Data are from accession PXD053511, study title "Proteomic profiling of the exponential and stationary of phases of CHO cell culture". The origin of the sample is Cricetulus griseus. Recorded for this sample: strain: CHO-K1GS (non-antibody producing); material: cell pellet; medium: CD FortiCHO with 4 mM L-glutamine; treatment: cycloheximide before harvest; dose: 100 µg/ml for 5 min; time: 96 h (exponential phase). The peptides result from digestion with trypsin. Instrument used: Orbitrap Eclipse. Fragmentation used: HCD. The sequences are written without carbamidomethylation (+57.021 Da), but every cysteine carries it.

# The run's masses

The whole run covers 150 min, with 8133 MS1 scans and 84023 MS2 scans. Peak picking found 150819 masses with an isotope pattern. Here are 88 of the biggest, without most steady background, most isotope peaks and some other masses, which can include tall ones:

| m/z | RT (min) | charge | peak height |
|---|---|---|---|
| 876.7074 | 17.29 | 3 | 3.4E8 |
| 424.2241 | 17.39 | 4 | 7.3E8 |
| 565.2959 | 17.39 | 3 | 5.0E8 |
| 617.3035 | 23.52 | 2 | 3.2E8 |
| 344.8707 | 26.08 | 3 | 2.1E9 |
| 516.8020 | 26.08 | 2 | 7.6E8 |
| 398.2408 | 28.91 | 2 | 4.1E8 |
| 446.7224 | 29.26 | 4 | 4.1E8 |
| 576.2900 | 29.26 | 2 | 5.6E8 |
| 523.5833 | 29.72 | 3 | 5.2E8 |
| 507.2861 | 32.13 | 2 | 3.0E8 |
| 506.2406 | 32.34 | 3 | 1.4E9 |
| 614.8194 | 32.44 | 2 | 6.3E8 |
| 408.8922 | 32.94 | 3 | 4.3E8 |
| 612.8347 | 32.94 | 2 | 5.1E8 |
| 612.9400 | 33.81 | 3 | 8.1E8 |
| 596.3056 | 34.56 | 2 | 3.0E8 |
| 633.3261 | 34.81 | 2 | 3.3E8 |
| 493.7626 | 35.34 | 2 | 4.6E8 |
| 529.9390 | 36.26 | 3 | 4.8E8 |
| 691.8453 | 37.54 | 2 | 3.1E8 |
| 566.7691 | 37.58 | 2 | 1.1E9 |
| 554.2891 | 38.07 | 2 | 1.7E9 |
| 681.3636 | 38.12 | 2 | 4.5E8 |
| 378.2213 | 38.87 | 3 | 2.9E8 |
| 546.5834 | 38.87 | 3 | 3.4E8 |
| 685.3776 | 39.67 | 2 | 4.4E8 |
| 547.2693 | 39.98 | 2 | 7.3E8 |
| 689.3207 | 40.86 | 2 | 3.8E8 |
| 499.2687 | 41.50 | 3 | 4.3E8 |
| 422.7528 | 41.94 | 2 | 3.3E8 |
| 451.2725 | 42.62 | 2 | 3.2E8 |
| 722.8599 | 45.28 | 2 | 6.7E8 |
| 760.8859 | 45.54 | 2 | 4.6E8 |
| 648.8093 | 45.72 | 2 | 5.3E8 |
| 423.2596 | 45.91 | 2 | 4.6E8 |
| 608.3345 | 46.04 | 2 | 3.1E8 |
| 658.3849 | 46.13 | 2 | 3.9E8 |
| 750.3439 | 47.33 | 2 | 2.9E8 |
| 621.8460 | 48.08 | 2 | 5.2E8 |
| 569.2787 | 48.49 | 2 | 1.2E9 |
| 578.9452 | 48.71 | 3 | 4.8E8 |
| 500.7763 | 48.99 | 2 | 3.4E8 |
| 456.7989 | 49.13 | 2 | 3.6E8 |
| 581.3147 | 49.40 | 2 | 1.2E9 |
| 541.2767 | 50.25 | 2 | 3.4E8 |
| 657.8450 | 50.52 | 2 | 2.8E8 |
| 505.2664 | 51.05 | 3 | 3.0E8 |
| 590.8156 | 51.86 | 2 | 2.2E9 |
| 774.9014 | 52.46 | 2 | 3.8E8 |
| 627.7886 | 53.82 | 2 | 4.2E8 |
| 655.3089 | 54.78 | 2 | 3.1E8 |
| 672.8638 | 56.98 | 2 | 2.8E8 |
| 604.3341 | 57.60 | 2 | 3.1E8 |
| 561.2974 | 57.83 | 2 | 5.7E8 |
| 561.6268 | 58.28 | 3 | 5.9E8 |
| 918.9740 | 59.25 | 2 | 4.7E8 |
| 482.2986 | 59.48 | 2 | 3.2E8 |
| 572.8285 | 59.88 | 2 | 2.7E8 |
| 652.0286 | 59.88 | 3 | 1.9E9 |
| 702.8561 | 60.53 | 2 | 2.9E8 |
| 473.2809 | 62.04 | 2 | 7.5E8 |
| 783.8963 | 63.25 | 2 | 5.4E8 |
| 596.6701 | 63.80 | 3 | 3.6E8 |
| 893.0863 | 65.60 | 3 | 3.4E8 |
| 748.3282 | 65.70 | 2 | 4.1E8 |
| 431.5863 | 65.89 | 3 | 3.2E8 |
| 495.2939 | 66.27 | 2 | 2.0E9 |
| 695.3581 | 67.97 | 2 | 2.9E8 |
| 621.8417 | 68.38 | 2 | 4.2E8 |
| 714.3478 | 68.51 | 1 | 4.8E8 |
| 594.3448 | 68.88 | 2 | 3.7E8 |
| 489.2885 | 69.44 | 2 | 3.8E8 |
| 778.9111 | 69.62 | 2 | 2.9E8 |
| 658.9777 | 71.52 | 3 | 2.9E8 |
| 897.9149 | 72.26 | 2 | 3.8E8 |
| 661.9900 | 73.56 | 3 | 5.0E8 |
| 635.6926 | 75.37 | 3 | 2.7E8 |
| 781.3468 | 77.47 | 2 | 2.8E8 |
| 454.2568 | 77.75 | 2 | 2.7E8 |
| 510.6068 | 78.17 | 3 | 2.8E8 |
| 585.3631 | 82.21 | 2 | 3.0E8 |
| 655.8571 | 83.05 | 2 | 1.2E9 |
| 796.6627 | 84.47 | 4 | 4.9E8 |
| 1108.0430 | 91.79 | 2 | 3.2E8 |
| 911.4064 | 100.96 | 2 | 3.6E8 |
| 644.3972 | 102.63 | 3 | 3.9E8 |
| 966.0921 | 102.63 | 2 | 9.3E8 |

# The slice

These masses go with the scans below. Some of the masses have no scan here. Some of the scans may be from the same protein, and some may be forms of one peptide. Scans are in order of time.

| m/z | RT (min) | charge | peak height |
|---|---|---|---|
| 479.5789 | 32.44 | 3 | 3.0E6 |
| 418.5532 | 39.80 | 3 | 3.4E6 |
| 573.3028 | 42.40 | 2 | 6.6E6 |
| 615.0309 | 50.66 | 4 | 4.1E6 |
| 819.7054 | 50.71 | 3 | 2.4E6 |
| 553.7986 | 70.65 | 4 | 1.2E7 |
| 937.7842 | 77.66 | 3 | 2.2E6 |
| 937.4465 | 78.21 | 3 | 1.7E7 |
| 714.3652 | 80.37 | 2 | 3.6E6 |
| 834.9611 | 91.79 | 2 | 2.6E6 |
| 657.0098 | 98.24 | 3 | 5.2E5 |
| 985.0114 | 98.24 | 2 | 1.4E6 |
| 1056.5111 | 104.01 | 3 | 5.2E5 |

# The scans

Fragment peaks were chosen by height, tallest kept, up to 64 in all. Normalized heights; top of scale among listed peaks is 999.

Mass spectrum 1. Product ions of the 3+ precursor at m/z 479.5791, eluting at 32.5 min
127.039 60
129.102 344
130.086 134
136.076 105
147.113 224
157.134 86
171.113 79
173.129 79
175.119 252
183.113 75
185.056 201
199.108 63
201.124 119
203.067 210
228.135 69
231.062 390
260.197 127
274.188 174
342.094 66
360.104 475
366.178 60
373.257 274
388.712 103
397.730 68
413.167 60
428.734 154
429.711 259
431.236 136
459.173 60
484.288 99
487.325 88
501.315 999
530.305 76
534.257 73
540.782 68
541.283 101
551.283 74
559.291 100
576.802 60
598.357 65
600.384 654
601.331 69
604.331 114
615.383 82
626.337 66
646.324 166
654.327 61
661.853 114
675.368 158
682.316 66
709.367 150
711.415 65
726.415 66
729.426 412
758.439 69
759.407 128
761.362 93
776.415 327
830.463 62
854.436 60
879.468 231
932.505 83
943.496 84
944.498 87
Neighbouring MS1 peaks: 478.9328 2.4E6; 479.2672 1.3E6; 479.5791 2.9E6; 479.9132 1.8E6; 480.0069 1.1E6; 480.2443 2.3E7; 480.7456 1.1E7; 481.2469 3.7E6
First choice: KFEECQQNILK
Assignment confidence: fairly high, 90%
Other candidates: n/a
From: E3 SUMO-protein ligase RanBP2 (Ranbp2, A0A8C2QC64)
Labelled peaks:
127.039 60 ?
129.102 344 y1-H2O
130.086 134 y1-NH3
136.076 105 ?
147.113 224 y1
157.134 86 ?
171.113 79 ?
173.129 79 ?
175.119 252 ?
183.113 75 ?
185.056 201 ?
199.108 63 ?
201.124 119 ?
203.067 210 ?
228.135 69 ?
231.062 390 ?
260.197 127 y2
274.188 174 ?
342.094 66 ?
360.104 475 ?
366.178 60 ?
373.257 274 ?
388.712 103 ?
397.730 68 ?
413.167 60 ?
428.734 154 ?
429.711 259 ?
431.236 136 ?
459.173 60 ?
484.288 99 ?
487.325 88 y4
501.315 999 ?
530.305 76 ?
534.257 73 b4
540.782 68 ?
541.283 101 ?
551.283 74 ?
559.291 100 ?
576.802 60 ?
598.357 65 y5-NH3
600.384 654 ?
601.331 69 ?
604.331 114 ?
615.383 82 y5
626.337 66 ?
646.324 166 ?
654.327 61 ?
661.853 114 ?
675.368 158 ?
682.316 66 ?
709.367 150 ?
711.415 65 ?
726.415 66 y6-NH3
729.426 412 ?
758.439 69 ?
759.407 128 ?
761.362 93 ?
776.415 327 ?
830.463 62 ?
854.436 60 ?
879.468 231 ?
932.505 83 ?
943.496 84 ?
944.498 87 ?
Likely co-fragmented peptide: DDEVQVVR [z=2] - y1 175.119, b2 231.062, y2 274.188, b3 360.104, y3 373.257, b4 459.173, y4 501.315, y5 600.384, y6 729.426

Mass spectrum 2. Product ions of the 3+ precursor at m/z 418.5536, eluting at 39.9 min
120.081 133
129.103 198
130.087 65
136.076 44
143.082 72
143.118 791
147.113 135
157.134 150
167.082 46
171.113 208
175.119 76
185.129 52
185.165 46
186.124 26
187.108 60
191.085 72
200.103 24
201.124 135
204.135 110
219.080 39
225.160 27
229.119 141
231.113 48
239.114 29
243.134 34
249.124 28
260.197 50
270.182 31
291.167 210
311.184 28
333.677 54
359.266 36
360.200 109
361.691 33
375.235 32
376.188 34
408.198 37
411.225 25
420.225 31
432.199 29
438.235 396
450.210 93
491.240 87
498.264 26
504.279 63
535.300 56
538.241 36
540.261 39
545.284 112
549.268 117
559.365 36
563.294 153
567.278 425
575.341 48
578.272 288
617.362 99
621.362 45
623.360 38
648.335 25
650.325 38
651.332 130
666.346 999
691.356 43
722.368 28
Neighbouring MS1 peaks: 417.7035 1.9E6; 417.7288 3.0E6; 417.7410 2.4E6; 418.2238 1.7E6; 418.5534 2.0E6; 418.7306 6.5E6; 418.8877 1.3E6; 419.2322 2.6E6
First choice: HTGPGLLSMANR
Assignment confidence: high, 99%
Other candidates: n/a
From: E3 SUMO-protein ligase RanBP2 (Ranbp2, A0A8C2QC64)
Labelled peaks:
120.081 133 ?
129.103 198 ?
130.087 65 ?
136.076 44 ?
143.082 72 ?
143.118 791 ?
147.113 135 ?
157.134 150 ?
167.082 46 ?
171.113 208 ?
175.119 76 y1
185.129 52 ?
185.165 46 ?
186.124 26 ?
187.108 60 ?
191.085 72 ?
200.103 24 ?
201.124 135 ?
204.135 110 ?
219.080 39 ?
225.160 27 ?
229.119 141 ?
231.113 48 ?
239.114 29 b2
243.134 34 ?
249.124 28 ?
260.197 50 ?
270.182 31 ?
291.167 210 ?
311.184 28 ?
333.677 54 ?
359.266 36 ?
360.200 109 y3
361.691 33 ?
375.235 32 ?
376.188 34 ?
408.198 37 ?
411.225 25 ?
420.225 31 ?
432.199 29 b5-H2O
438.235 396 ?
450.210 93 b5
491.240 87 y4
498.264 26 ?
504.279 63 ?
535.300 56 a6
538.241 36 ?
540.261 39 ?
545.284 112 b6-H2O
549.268 117 ?
559.365 36 ?
563.294 153 b6
567.278 425 ?
575.341 48 ?
578.272 288 y5
617.362 99 ?
621.362 45 ?
623.360 38 ?
648.335 25 ?
650.325 38 ?
651.332 130 ?
666.346 999 ?
691.356 43 y6
722.368 28 ?

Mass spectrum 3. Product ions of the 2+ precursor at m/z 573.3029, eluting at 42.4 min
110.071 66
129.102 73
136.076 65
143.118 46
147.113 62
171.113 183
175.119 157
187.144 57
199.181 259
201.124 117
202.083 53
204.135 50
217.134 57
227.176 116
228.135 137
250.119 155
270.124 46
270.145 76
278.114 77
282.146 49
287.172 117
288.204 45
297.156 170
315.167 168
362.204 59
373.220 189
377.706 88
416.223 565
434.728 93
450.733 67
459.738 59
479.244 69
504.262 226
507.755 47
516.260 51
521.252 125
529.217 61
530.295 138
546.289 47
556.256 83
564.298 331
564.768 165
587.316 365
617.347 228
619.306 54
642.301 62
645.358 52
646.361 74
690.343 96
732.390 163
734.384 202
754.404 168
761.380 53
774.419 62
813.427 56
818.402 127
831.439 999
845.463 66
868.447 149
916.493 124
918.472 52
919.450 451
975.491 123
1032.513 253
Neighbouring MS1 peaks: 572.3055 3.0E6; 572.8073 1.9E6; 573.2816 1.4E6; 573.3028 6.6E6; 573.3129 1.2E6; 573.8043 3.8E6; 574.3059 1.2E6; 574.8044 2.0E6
First choice: LGGSPFGPAGTGK
Assignment confidence: high, 99%
Other candidates: n/a
From: Cytoplasmic dynein 1 heavy chain 1 (Dync1h1, A0A8C2QIZ6)
Labelled peaks:
110.071 66 ?
129.102 73 y1-H2O
136.076 65 ?
143.118 46 a2
147.113 62 y1
171.113 183 b2
175.119 157 ?
187.144 57 ?
199.181 259 ?
201.124 117 ?
202.083 53 int GGS
204.135 50 y2
217.134 57 ?
227.176 116 ?
228.135 137 b3
250.119 155 ?
270.124 46 ?
270.145 76 ?
278.114 77 ?
282.146 49 ?
287.172 117 y3-H2O
288.204 45 ?
297.156 170 b4-H2O
315.167 168 b4
362.204 59 y4
373.220 189 ?
377.706 88 ?
416.223 565 y9²⁺
434.728 93 ?
450.733 67 y10-H2O²⁺
459.738 59 y10²⁺
479.244 69 y11-H2O²⁺
504.262 226 ?
507.755 47 y12-H2O²⁺
516.260 51 ?
521.252 125 ?
529.217 61 ?
530.295 138 y6
546.289 47 ?
556.256 83 ?
564.298 331 precursor-H2O²⁺
564.768 165 ?
587.316 365 y7
617.347 228 ?
619.306 54 ?
642.301 62 ?
645.358 52 ?
646.361 74 ?
690.343 96 ?
732.390 163 ?
734.384 202 y8
754.404 168 ?
761.380 53 ?
774.419 62 ?
813.427 56 y9-H2O
818.402 127 ?
831.439 999 y9
845.463 66 ?
868.447 149 ?
916.493 124 ?
918.472 52 y10
919.450 451 ?
975.491 123 y11
1032.513 253 y12
Likely co-fragmented peptide: LITGAADSELR [z=2] - y1 175.119, b2 227.176, y2 288.204, y5 619.306, y6 690.343, y7 761.380, y8 818.402, y9 919.450

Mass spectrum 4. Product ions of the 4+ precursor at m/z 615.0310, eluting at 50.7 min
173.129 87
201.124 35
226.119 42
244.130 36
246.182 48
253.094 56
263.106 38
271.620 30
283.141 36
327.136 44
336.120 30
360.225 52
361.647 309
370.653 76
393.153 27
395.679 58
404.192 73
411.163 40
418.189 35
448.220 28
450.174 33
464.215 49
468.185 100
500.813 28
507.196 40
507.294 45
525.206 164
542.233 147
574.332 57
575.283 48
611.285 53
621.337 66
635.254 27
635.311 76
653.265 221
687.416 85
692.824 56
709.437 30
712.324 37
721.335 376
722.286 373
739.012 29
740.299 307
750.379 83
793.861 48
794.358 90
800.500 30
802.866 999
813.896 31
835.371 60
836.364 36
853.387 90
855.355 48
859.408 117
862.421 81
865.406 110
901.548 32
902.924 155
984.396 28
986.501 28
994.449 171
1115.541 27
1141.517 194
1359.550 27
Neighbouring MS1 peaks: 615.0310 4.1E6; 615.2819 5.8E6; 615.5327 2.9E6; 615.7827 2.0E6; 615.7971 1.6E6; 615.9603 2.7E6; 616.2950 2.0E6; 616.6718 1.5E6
First choice: HDGTGGQSIYGDKFEDENFNVK
Assignment confidence: high, 99%
Other candidates: n/a
From: E3 SUMO-protein ligase RanBP2 (Ranbp2, A0A8C2QC64)
Labelled peaks:
173.129 87 int SI-CO
201.124 35 int SI
226.119 42 ?
244.130 36 int DK
246.182 48 y2
253.094 56 b2
263.106 38 b6²⁺
271.620 30 ?
283.141 36 ?
327.136 44 b7²⁺
336.120 30 int YGD
360.225 52 y3
361.647 309 b8-H2O²⁺
370.653 76 b8²⁺
393.153 27 b4-H2O
395.679 58 ?
404.192 73 ?
411.163 40 b4
418.189 35 b9-H2O²⁺
448.220 28 int GDKF
450.174 33 b5-H2O
464.215 49 int YGDK
468.185 100 b5
500.813 28 ?
507.196 40 b6-H2O
507.294 45 y4
525.206 164 b6
542.233 147 ?
574.332 57 ?
575.283 48 ?
611.285 53 ?
621.337 66 y5
635.254 27 b7-H2O
635.311 76 y10²⁺
653.265 221 b7
687.416 85 ?
692.824 56 y11²⁺
709.437 30 ?
712.324 37 y12-H2O²⁺
721.335 376 y12²⁺
722.286 373 b8-H2O
739.012 29 ?
740.299 307 b8
750.379 83 y6
793.861 48 y13-H2O²⁺
794.358 90 y13-NH3²⁺
800.500 30 ?
802.866 999 y13²⁺
813.896 31 ?
835.371 60 b9-H2O
836.364 36 ?
853.387 90 b9
855.355 48 ?
859.408 117 y14²⁺
862.421 81 ?
865.406 110 y7
901.548 32 ?
902.924 155 y15²⁺
984.396 28 ?
986.501 28 ?
994.449 171 y8
1115.541 27 ?
1141.517 194 y9
1359.550 27 ?

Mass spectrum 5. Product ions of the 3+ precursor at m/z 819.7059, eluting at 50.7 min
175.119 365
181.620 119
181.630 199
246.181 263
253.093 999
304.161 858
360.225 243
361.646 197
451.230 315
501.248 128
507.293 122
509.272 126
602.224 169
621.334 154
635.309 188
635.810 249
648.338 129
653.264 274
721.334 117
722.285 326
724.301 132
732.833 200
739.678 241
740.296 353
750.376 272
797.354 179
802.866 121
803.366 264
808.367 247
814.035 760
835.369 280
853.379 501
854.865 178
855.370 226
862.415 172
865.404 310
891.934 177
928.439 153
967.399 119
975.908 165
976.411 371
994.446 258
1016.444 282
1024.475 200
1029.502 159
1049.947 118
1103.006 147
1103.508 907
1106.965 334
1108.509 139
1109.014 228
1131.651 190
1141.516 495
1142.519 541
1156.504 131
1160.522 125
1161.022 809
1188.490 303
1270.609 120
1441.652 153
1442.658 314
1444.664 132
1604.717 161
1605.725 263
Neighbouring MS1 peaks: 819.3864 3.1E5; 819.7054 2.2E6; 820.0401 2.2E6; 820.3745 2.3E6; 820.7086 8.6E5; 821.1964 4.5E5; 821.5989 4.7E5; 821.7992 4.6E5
Same neutral mass as scan 4, at another charge and at about the same time. Shared peaks include that scan's y5, y6, y7, y8, y9, y10²⁺, y12²⁺ and y13²⁺.
First choice: HDGTGGQSIYGDKFEDENFNVK
Assignment confidence: high, 99%
Other candidates: n/a
From: E3 SUMO-protein ligase RanBP2 (Ranbp2, A0A8C2QC64)
Labelled peaks:
175.119 365 ?
181.620 119 ?
181.630 199 ?
246.181 263 y2
253.093 999 b2
304.161 858 ?
360.225 243 y3
361.646 197 b8-H2O²⁺
451.230 315 ?
501.248 128 ?
507.293 122 y4
509.272 126 ?
602.224 169 ?
621.334 154 y5
635.309 188 y10²⁺
635.810 249 y10²⁺ isotope
648.338 129 ?
653.264 274 b7
721.334 117 y12²⁺
722.285 326 b8-H2O
724.301 132 ?
732.833 200 ?
739.678 241 ?
740.296 353 b8
750.376 272 y6
797.354 179 ?
802.866 121 y13²⁺
803.366 264 ?
808.367 247 ?
814.035 760 precursor-NH3³⁺
835.369 280 b9-H2O
853.379 501 b9
854.865 178 ?
855.370 226 ?
862.415 172 ?
865.404 310 y7
891.934 177 ?
928.439 153 ?
967.399 119 b18-NH3²⁺
975.908 165 b18²⁺
976.411 371 b18²⁺ isotope
994.446 258 y8
1016.444 282 b10
1024.475 200 ?
1029.502 159 ?
1049.947 118 ?
1103.006 147 y20²⁺
1103.508 907 ?
1106.965 334 ?
1108.509 139 ?
1109.014 228 ?
1131.651 190 ?
1141.516 495 y9
1142.519 541 y9 isotope
1156.504 131 ?
1160.522 125 y21²⁺
1161.022 809 ?
1188.490 303 b12
1270.609 120 ?
1441.652 153 y12
1442.658 314 ?
1444.664 132 ?
1604.717 161 y13
1605.725 263 y13 isotope

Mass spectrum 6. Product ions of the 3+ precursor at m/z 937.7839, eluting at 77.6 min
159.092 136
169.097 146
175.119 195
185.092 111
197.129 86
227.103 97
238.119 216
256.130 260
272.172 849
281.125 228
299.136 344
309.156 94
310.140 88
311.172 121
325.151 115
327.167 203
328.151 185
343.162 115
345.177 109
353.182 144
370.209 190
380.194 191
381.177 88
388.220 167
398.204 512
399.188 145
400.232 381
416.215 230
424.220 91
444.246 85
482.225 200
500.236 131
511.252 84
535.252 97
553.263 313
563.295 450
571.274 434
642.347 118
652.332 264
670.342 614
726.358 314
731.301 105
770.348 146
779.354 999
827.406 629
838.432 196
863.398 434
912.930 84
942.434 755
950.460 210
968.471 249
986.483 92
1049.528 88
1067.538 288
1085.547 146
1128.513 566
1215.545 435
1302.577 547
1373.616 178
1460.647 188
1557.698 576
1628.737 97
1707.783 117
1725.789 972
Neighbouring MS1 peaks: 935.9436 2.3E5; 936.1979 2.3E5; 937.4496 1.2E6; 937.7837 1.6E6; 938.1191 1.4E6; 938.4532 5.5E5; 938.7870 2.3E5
First choice: AASSVPETATAVPAPSASSWDTYYQPR selected as M+1
Assignment confidence: high, 99%
Other candidates: n/a
From: Phosphatidylserine lipase ABHD16A (A0A8C2M5Z4)
Labelled peaks:
159.092 136 imm. W
169.097 146 int PA
175.119 195 y1
185.092 111 int PS
197.129 86 int VP
227.103 97 int PE
238.119 216 int APS-H2O
256.130 260 int APS
272.172 849 y2
281.125 228 ?
299.136 344 b4-H2O
309.156 94 ?
310.140 88 int PET-H2O
311.172 121 ?
325.151 115 ?
327.167 203 int APSA
328.151 185 int PET
343.162 115 int PSAS
345.177 109 int ASSV
353.182 144 int PAPS
370.209 190 ?
380.194 191 ?
381.177 88 ?
388.220 167 a5
398.204 512 b5-H2O
399.188 145 int PETA
400.232 381 y3
416.215 230 b5
424.220 91 int PAPSA
444.246 85 ?
482.225 200 ?
500.236 131 int PETAT
511.252 84 int PAPSAS
535.252 97 ?
553.263 313 ?
563.295 450 y4
571.274 434 int PETATA
642.347 118 ?
652.332 264 ?
670.342 614 ?
726.358 314 y5
731.301 105 ?
770.348 146 y13-H2O²⁺
779.354 999 y13²⁺
827.406 629 y6
838.432 196 ?
863.398 434 y15²⁺
912.930 84 y16²⁺
942.434 755 y7
950.460 210 ?
968.471 249 b11-H2O
986.483 92 b11
1049.528 88 ?
1067.538 288 b12-H2O
1085.547 146 b12
1128.513 566 y8
1215.545 435 y9
1302.577 547 y10
1373.616 178 y11
1460.647 188 y12
1557.698 576 y13
1628.737 97 y14
1707.783 117 y15-H2O
1725.789 972 y15

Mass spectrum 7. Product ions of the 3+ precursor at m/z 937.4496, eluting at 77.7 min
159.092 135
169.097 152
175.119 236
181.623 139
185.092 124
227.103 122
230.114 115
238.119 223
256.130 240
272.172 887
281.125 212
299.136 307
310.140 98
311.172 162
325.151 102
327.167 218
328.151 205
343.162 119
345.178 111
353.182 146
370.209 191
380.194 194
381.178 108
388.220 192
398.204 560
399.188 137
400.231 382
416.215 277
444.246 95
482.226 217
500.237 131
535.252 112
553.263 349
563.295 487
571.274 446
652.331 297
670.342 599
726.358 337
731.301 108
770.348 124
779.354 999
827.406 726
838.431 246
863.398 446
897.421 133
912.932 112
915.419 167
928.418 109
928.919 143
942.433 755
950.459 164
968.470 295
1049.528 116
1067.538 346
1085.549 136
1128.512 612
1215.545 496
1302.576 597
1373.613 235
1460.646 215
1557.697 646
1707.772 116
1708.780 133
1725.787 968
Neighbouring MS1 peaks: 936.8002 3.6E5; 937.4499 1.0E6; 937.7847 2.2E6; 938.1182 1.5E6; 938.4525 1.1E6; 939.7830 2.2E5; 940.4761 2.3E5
First choice: AASSVPETATAVPAPSASSWDTYYQPR
Assignment confidence: high, 99%
Other candidates: n/a
From: Phosphatidylserine lipase ABHD16A (A0A8C2M5Z4)
Labelled peaks:
159.092 135 imm. W
169.097 152 int PA
175.119 236 y1
181.623 139 ?
185.092 124 int PS
227.103 122 int PE
230.114 115 b3
238.119 223 int APS-H2O
256.130 240 int APS
272.172 887 y2
281.125 212 ?
299.136 307 b4-H2O
310.140 98 int PET-H2O
311.172 162 ?
325.151 102 ?
327.167 218 int APSA
328.151 205 int PET
343.162 119 int PSAS
345.178 111 int ASSV
353.182 146 int PAPS
370.209 191 ?
380.194 194 ?
381.178 108 ?
388.220 192 a5
398.204 560 b5-H2O
399.188 137 int PETA
400.231 382 y3
416.215 277 b5
444.246 95 ?
482.226 217 ?
500.237 131 int PETAT
535.252 112 ?
553.263 349 ?
563.295 487 y4
571.274 446 int PETATA
652.331 297 ?
670.342 599 ?
726.358 337 y5
731.301 108 ?
770.348 124 y13-H2O²⁺
779.354 999 y13²⁺
827.406 726 y6
838.431 246 ?
863.398 446 y15²⁺
897.421 133 ?
912.932 112 y16²⁺
915.419 167 ?
928.418 109 ?
928.919 143 ?
942.433 755 y7
950.459 164 ?
968.470 295 b11-H2O
1049.528 116 ?
1067.538 346 b12-H2O
1085.549 136 b12
1128.512 612 y8
1215.545 496 y9
1302.576 597 y10
1373.613 235 y11
1460.646 215 y12
1557.697 646 y13
1707.772 116 y15-H2O
1708.780 133 y15-H2O isotope
1725.787 968 y15

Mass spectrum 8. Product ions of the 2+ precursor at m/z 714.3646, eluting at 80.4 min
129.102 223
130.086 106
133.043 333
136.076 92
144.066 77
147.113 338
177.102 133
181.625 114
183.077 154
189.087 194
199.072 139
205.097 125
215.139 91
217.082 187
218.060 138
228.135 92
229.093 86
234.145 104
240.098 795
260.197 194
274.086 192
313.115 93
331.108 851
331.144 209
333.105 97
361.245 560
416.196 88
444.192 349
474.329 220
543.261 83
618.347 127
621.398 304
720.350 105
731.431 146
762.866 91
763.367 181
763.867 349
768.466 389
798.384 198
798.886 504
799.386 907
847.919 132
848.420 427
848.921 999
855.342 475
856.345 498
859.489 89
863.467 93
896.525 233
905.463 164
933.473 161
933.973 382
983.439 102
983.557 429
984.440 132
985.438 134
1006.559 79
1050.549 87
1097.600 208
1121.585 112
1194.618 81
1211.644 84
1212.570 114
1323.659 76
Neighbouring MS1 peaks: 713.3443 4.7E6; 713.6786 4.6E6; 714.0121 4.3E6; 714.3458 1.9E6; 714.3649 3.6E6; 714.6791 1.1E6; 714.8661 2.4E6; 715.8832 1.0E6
First choice: DTNNSQFFITLK
Assignment confidence: high, 99%
Other candidates: n/a
From: E3 SUMO-protein ligase RanBP2 (Ranbp2, A0A8C2QC64)
Labelled peaks:
129.102 223 y1-H2O
130.086 106 y1-NH3
133.043 333 ?
136.076 92 ?
144.066 77 ?
147.113 338 y1
177.102 133 ?
181.625 114 ?
183.077 154 ?
189.087 194 a2
199.072 139 b2-H2O
205.097 125 ?
215.139 91 ?
217.082 187 b2
218.060 138 ?
228.135 92 ?
229.093 86 ?
234.145 104 ?
240.098 795 ?
260.197 194 y2
274.086 192 ?
313.115 93 b3-H2O
331.108 851 ?
331.144 209 ?
333.105 97 ?
361.245 560 y3
416.196 88 ?
444.192 349 ?
474.329 220 y4
543.261 83 ?
618.347 127 ?
621.398 304 y5
720.350 105 ?
731.431 146 ?
762.866 91 ?
763.367 181 ?
763.867 349 ?
768.466 389 y6
798.384 198 ?
798.886 504 ?
799.386 907 ?
847.919 132 ?
848.420 427 ?
848.921 999 ?
855.342 475 ?
856.345 498 ?
859.489 89 ?
863.467 93 ?
896.525 233 y7
905.463 164 ?
933.473 161 ?
933.973 382 ?
983.439 102 ?
983.557 429 y8
984.440 132 ?
985.438 134 ?
1006.559 79 ?
1050.549 87 ?
1097.600 208 y9
1121.585 112 ?
1194.618 81 y10-NH3
1211.644 84 y10
1212.570 114 ?
1323.659 76 ?
Likely co-fragmented peptide: GFTDFQIEAAISK [z=2] - b2 205.097, y2 234.145, y6 618.347, y7 731.431, y8 859.489, y9 1006.559, y10 1121.585

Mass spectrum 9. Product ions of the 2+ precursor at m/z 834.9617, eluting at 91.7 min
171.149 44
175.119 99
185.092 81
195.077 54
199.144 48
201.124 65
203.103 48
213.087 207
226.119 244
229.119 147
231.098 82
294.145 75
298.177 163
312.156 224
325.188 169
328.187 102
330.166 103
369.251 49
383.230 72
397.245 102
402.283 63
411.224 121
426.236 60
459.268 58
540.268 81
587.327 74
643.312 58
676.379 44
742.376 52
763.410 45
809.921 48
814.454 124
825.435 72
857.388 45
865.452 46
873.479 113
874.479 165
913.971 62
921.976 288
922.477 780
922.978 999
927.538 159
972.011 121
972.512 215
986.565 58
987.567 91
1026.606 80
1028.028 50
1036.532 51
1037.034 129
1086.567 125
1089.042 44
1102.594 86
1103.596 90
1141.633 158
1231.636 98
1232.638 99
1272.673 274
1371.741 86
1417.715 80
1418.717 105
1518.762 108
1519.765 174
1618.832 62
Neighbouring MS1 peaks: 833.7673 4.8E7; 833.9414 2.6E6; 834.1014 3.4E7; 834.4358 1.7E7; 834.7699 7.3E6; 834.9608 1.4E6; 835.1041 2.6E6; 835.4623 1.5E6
First choice: SPLVMDVLNIQGVQR
Assignment confidence: high, 99%
Other candidates: n/a
From: Cytoplasmic dynein 1 heavy chain 1 (Dync1h1, A0A8C2QIZ6)
Labelled peaks:
171.149 44 ?
175.119 99 y1
185.092 81 b2
195.077 54 ?
199.144 48 ?
201.124 65 ?
203.103 48 ?
213.087 207 ?
226.119 244 ?
229.119 147 ?
231.098 82 ?
294.145 75 ?
298.177 163 b3
312.156 224 ?
325.188 169 ?
328.187 102 ?
330.166 103 ?
369.251 49 a4
383.230 72 ?
397.245 102 b4
402.283 63 ?
411.224 121 ?
426.236 60 ?
459.268 58 y4
540.268 81 ?
587.327 74 y5
643.312 58 b6
676.379 44 ?
742.376 52 b7
763.410 45 ?
809.921 48 ?
814.454 124 y7
825.435 72 ?
857.388 45 ?
865.452 46 ?
873.479 113 ?
874.479 165 ?
913.971 62 ?
921.976 288 ?
922.477 780 ?
922.978 999 ?
927.538 159 y8
972.011 121 ?
972.512 215 ?
986.565 58 ?
987.567 91 ?
1026.606 80 y9
1028.028 50 ?
1036.532 51 ?
1037.034 129 ?
1086.567 125 ?
1089.042 44 ?
1102.594 86 ?
1103.596 90 ?
1141.633 158 y10
1231.636 98 ?
1232.638 99 ?
1272.673 274 y11
1371.741 86 y12
1417.715 80 ?
1418.717 105 ?
1518.762 108 ?
1519.765 174 ?
1618.832 62 ?
Likely co-fragmented peptide: ETVVEVPQVTWEDIGGLEDVKR [z=3] - b2 231.098, b3 330.166, y3 402.283, y8 873.479, y9 986.565

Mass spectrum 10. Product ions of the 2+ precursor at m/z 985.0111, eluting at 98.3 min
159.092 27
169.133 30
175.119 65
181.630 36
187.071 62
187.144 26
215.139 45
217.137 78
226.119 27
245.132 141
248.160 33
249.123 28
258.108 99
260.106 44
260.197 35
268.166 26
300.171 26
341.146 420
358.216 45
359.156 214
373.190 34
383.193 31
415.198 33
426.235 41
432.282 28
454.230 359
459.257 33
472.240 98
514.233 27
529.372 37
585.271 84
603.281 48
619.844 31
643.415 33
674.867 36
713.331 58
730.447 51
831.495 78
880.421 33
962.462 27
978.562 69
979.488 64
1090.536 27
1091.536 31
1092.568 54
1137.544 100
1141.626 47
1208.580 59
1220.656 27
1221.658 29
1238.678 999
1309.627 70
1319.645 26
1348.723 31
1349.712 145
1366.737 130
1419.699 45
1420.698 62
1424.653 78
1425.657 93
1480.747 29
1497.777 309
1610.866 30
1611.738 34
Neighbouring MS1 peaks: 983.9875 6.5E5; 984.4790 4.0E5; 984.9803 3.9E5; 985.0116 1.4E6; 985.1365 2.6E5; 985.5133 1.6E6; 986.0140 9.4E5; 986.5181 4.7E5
First choice: DAATIMQPYFTSNGLVIK
Assignment confidence: high, 99%
Other candidates: n/a
From: Cytoplasmic dynein 1 heavy chain 1 (Dync1h1, A0A8C2QIZ6)
Labelled peaks:
159.092 27 ?
169.133 30 ?
175.119 65 ?
181.630 36 ?
187.071 62 b2
187.144 26 int TI-CO
215.139 45 int TI
217.137 78 int IM-CO
226.119 27 int QP
245.132 141 int IM
248.160 33 ?
249.123 28 int FT
258.108 99 b3
260.106 44 int MQ
260.197 35 y2
268.166 26 ?
300.171 26 ?
341.146 420 b4-H2O
358.216 45 ?
359.156 214 b4
373.190 34 int IMQ
383.193 31 ?
415.198 33 ?
426.235 41 ?
432.282 28 ?
454.230 359 b5-H2O
459.257 33 ?
472.240 98 b5
514.233 27 ?
529.372 37 y5
585.271 84 b6-H2O
603.281 48 b6
619.844 31 y11²⁺
643.415 33 y6
674.867 36 y12-H2O²⁺
713.331 58 b7-H2O
730.447 51 y7
831.495 78 y8
880.421 33 ?
962.462 27 ?
978.562 69 y9
979.488 64 ?
1090.536 27 ?
1091.536 31 ?
1092.568 54 ?
1137.544 100 ?
1141.626 47 y10
1208.580 59 ?
1220.656 27 ?
1221.658 29 y11-NH3
1238.678 999 y11
1309.627 70 ?
1319.645 26 ?
1348.723 31 y12-H2O
1349.712 145 y12-NH3
1366.737 130 y12
1419.699 45 ?
1420.698 62 ?
1424.653 78 ?
1425.657 93 ?
1480.747 29 y13-NH3
1497.777 309 y13
1610.866 30 y14
1611.738 34 ?

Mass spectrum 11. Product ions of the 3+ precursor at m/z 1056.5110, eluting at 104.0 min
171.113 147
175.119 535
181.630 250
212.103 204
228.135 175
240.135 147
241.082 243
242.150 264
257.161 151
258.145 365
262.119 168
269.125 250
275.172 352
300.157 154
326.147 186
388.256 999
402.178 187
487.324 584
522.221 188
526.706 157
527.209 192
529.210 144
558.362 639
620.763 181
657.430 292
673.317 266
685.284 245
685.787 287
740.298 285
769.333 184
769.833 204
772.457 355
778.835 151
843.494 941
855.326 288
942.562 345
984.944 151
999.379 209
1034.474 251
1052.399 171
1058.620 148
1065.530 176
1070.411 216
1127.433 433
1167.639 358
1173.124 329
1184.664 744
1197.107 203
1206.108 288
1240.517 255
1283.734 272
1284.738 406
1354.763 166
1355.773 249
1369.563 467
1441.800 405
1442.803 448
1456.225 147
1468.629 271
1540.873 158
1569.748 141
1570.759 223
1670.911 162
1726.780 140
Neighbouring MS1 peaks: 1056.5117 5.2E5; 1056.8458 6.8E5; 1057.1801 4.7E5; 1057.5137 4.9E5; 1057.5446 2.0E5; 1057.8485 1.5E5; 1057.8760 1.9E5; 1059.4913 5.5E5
First choice: [Acetyl]-SEPGGGGGGGGGEDGSAGLEVSAVQNVADVAVLQK
Assignment confidence: fairly high, 90%
Other candidates: n/a
From: Cytoplasmic dynein 1 heavy chain 1 (Dync1h1, A0A8C2QIZ6)
Labelled peaks:
171.113 147 int GL
175.119 535 ?
181.630 250 ?
212.103 204 int PGG
228.135 175 int VQ
240.135 147 ?
241.082 243 b2-H2O
242.150 264 int LQ
257.161 151 y2-H2O
258.145 365 y2-NH3
262.119 168 ?
269.125 250 int PGGG
275.172 352 y2
300.157 154 int GLE
326.147 186 int PGGGG
388.256 999 y3
402.178 187 ?
487.324 584 y4
522.221 188 ?
526.706 157 ?
527.209 192 b6
529.210 144 ?
558.362 639 y5
620.763 181 ?
657.430 292 y6
673.317 266 ?
685.284 245 ?
685.787 287 ?
740.298 285 ?
769.333 184 ?
769.833 204 ?
772.457 355 y7
778.835 151 ?
843.494 941 y8
855.326 288 ?
942.562 345 y9
984.944 151 ?
999.379 209 ?
1034.474 251 ?
1052.399 171 ?
1058.620 148 ?
1065.530 176 ?
1070.411 216 ?
1127.433 433 ?
1167.639 358 y11-NH3
1173.124 329 ?
1184.664 744 y11
1197.107 203 ?
1206.108 288 ?
1240.517 255 ?
1283.734 272 y12
1284.738 406 y12 isotope
1354.763 166 y13
1355.773 249 y13 isotope
1369.563 467 ?
1441.800 405 y14
1442.803 448 y14 isotope
1456.225 147 ?
1468.629 271 ?
1540.873 158 y15
1569.748 141 ?
1570.759 223 ?
1670.911 162 ?
1726.780 140 ?

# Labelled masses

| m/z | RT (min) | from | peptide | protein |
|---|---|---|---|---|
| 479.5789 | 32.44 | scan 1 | KFEECQQNILK | Ranbp2 |
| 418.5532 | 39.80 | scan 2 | HTGPGLLSMANR | Ranbp2 |
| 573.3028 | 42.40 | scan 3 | LGGSPFGPAGTGK | Dync1h1 |
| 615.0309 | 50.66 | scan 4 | HDGTGGQSIYGDKFEDENFNVK | Ranbp2 |
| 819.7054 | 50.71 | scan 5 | HDGTGGQSIYGDKFEDENFNVK | Ranbp2 |
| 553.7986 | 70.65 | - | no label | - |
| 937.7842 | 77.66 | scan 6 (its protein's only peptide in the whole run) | AASSVPETATAVPAPSASSWDTYYQPR selected as M+1 | Phosphatidylserine lipase ABHD16A (A0A8C2M5Z4) (rests on one peptide) |
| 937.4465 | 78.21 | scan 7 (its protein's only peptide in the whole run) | AASSVPETATAVPAPSASSWDTYYQPR | Phosphatidylserine lipase ABHD16A (A0A8C2M5Z4) (rests on one peptide) |
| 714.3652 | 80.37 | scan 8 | DTNNSQFFITLK | Ranbp2 |
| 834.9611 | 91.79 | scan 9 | SPLVMDVLNIQGVQR | Dync1h1 |
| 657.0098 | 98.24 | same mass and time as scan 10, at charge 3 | DAATIMQPYFTSNGLVIK | Dync1h1 |
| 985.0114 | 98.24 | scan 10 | DAATIMQPYFTSNGLVIK | Dync1h1 |
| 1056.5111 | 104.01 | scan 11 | [Acetyl]-SEPGGGGGGGGGEDGSAGLEVSAVQNVADVAVLQK | Dync1h1 |

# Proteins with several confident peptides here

- Scans 1, 2, 4, 5 and 8: 4 peptides of E3 SUMO-protein ligase RanBP2 (Ranbp2, A0A8C2QC64). These scans cover residues 2906-2916, 3000-3033 and 3036-3047 of its 3094 residues.
- Scans 3, 9, 10 and 11: 4 peptides of Cytoplasmic dynein 1 heavy chain 1 (Dync1h1, A0A8C2QIZ6). These scans cover residues 2-36, 1589-1603, 1904-1916 and 2422-2439 of its 4650 residues.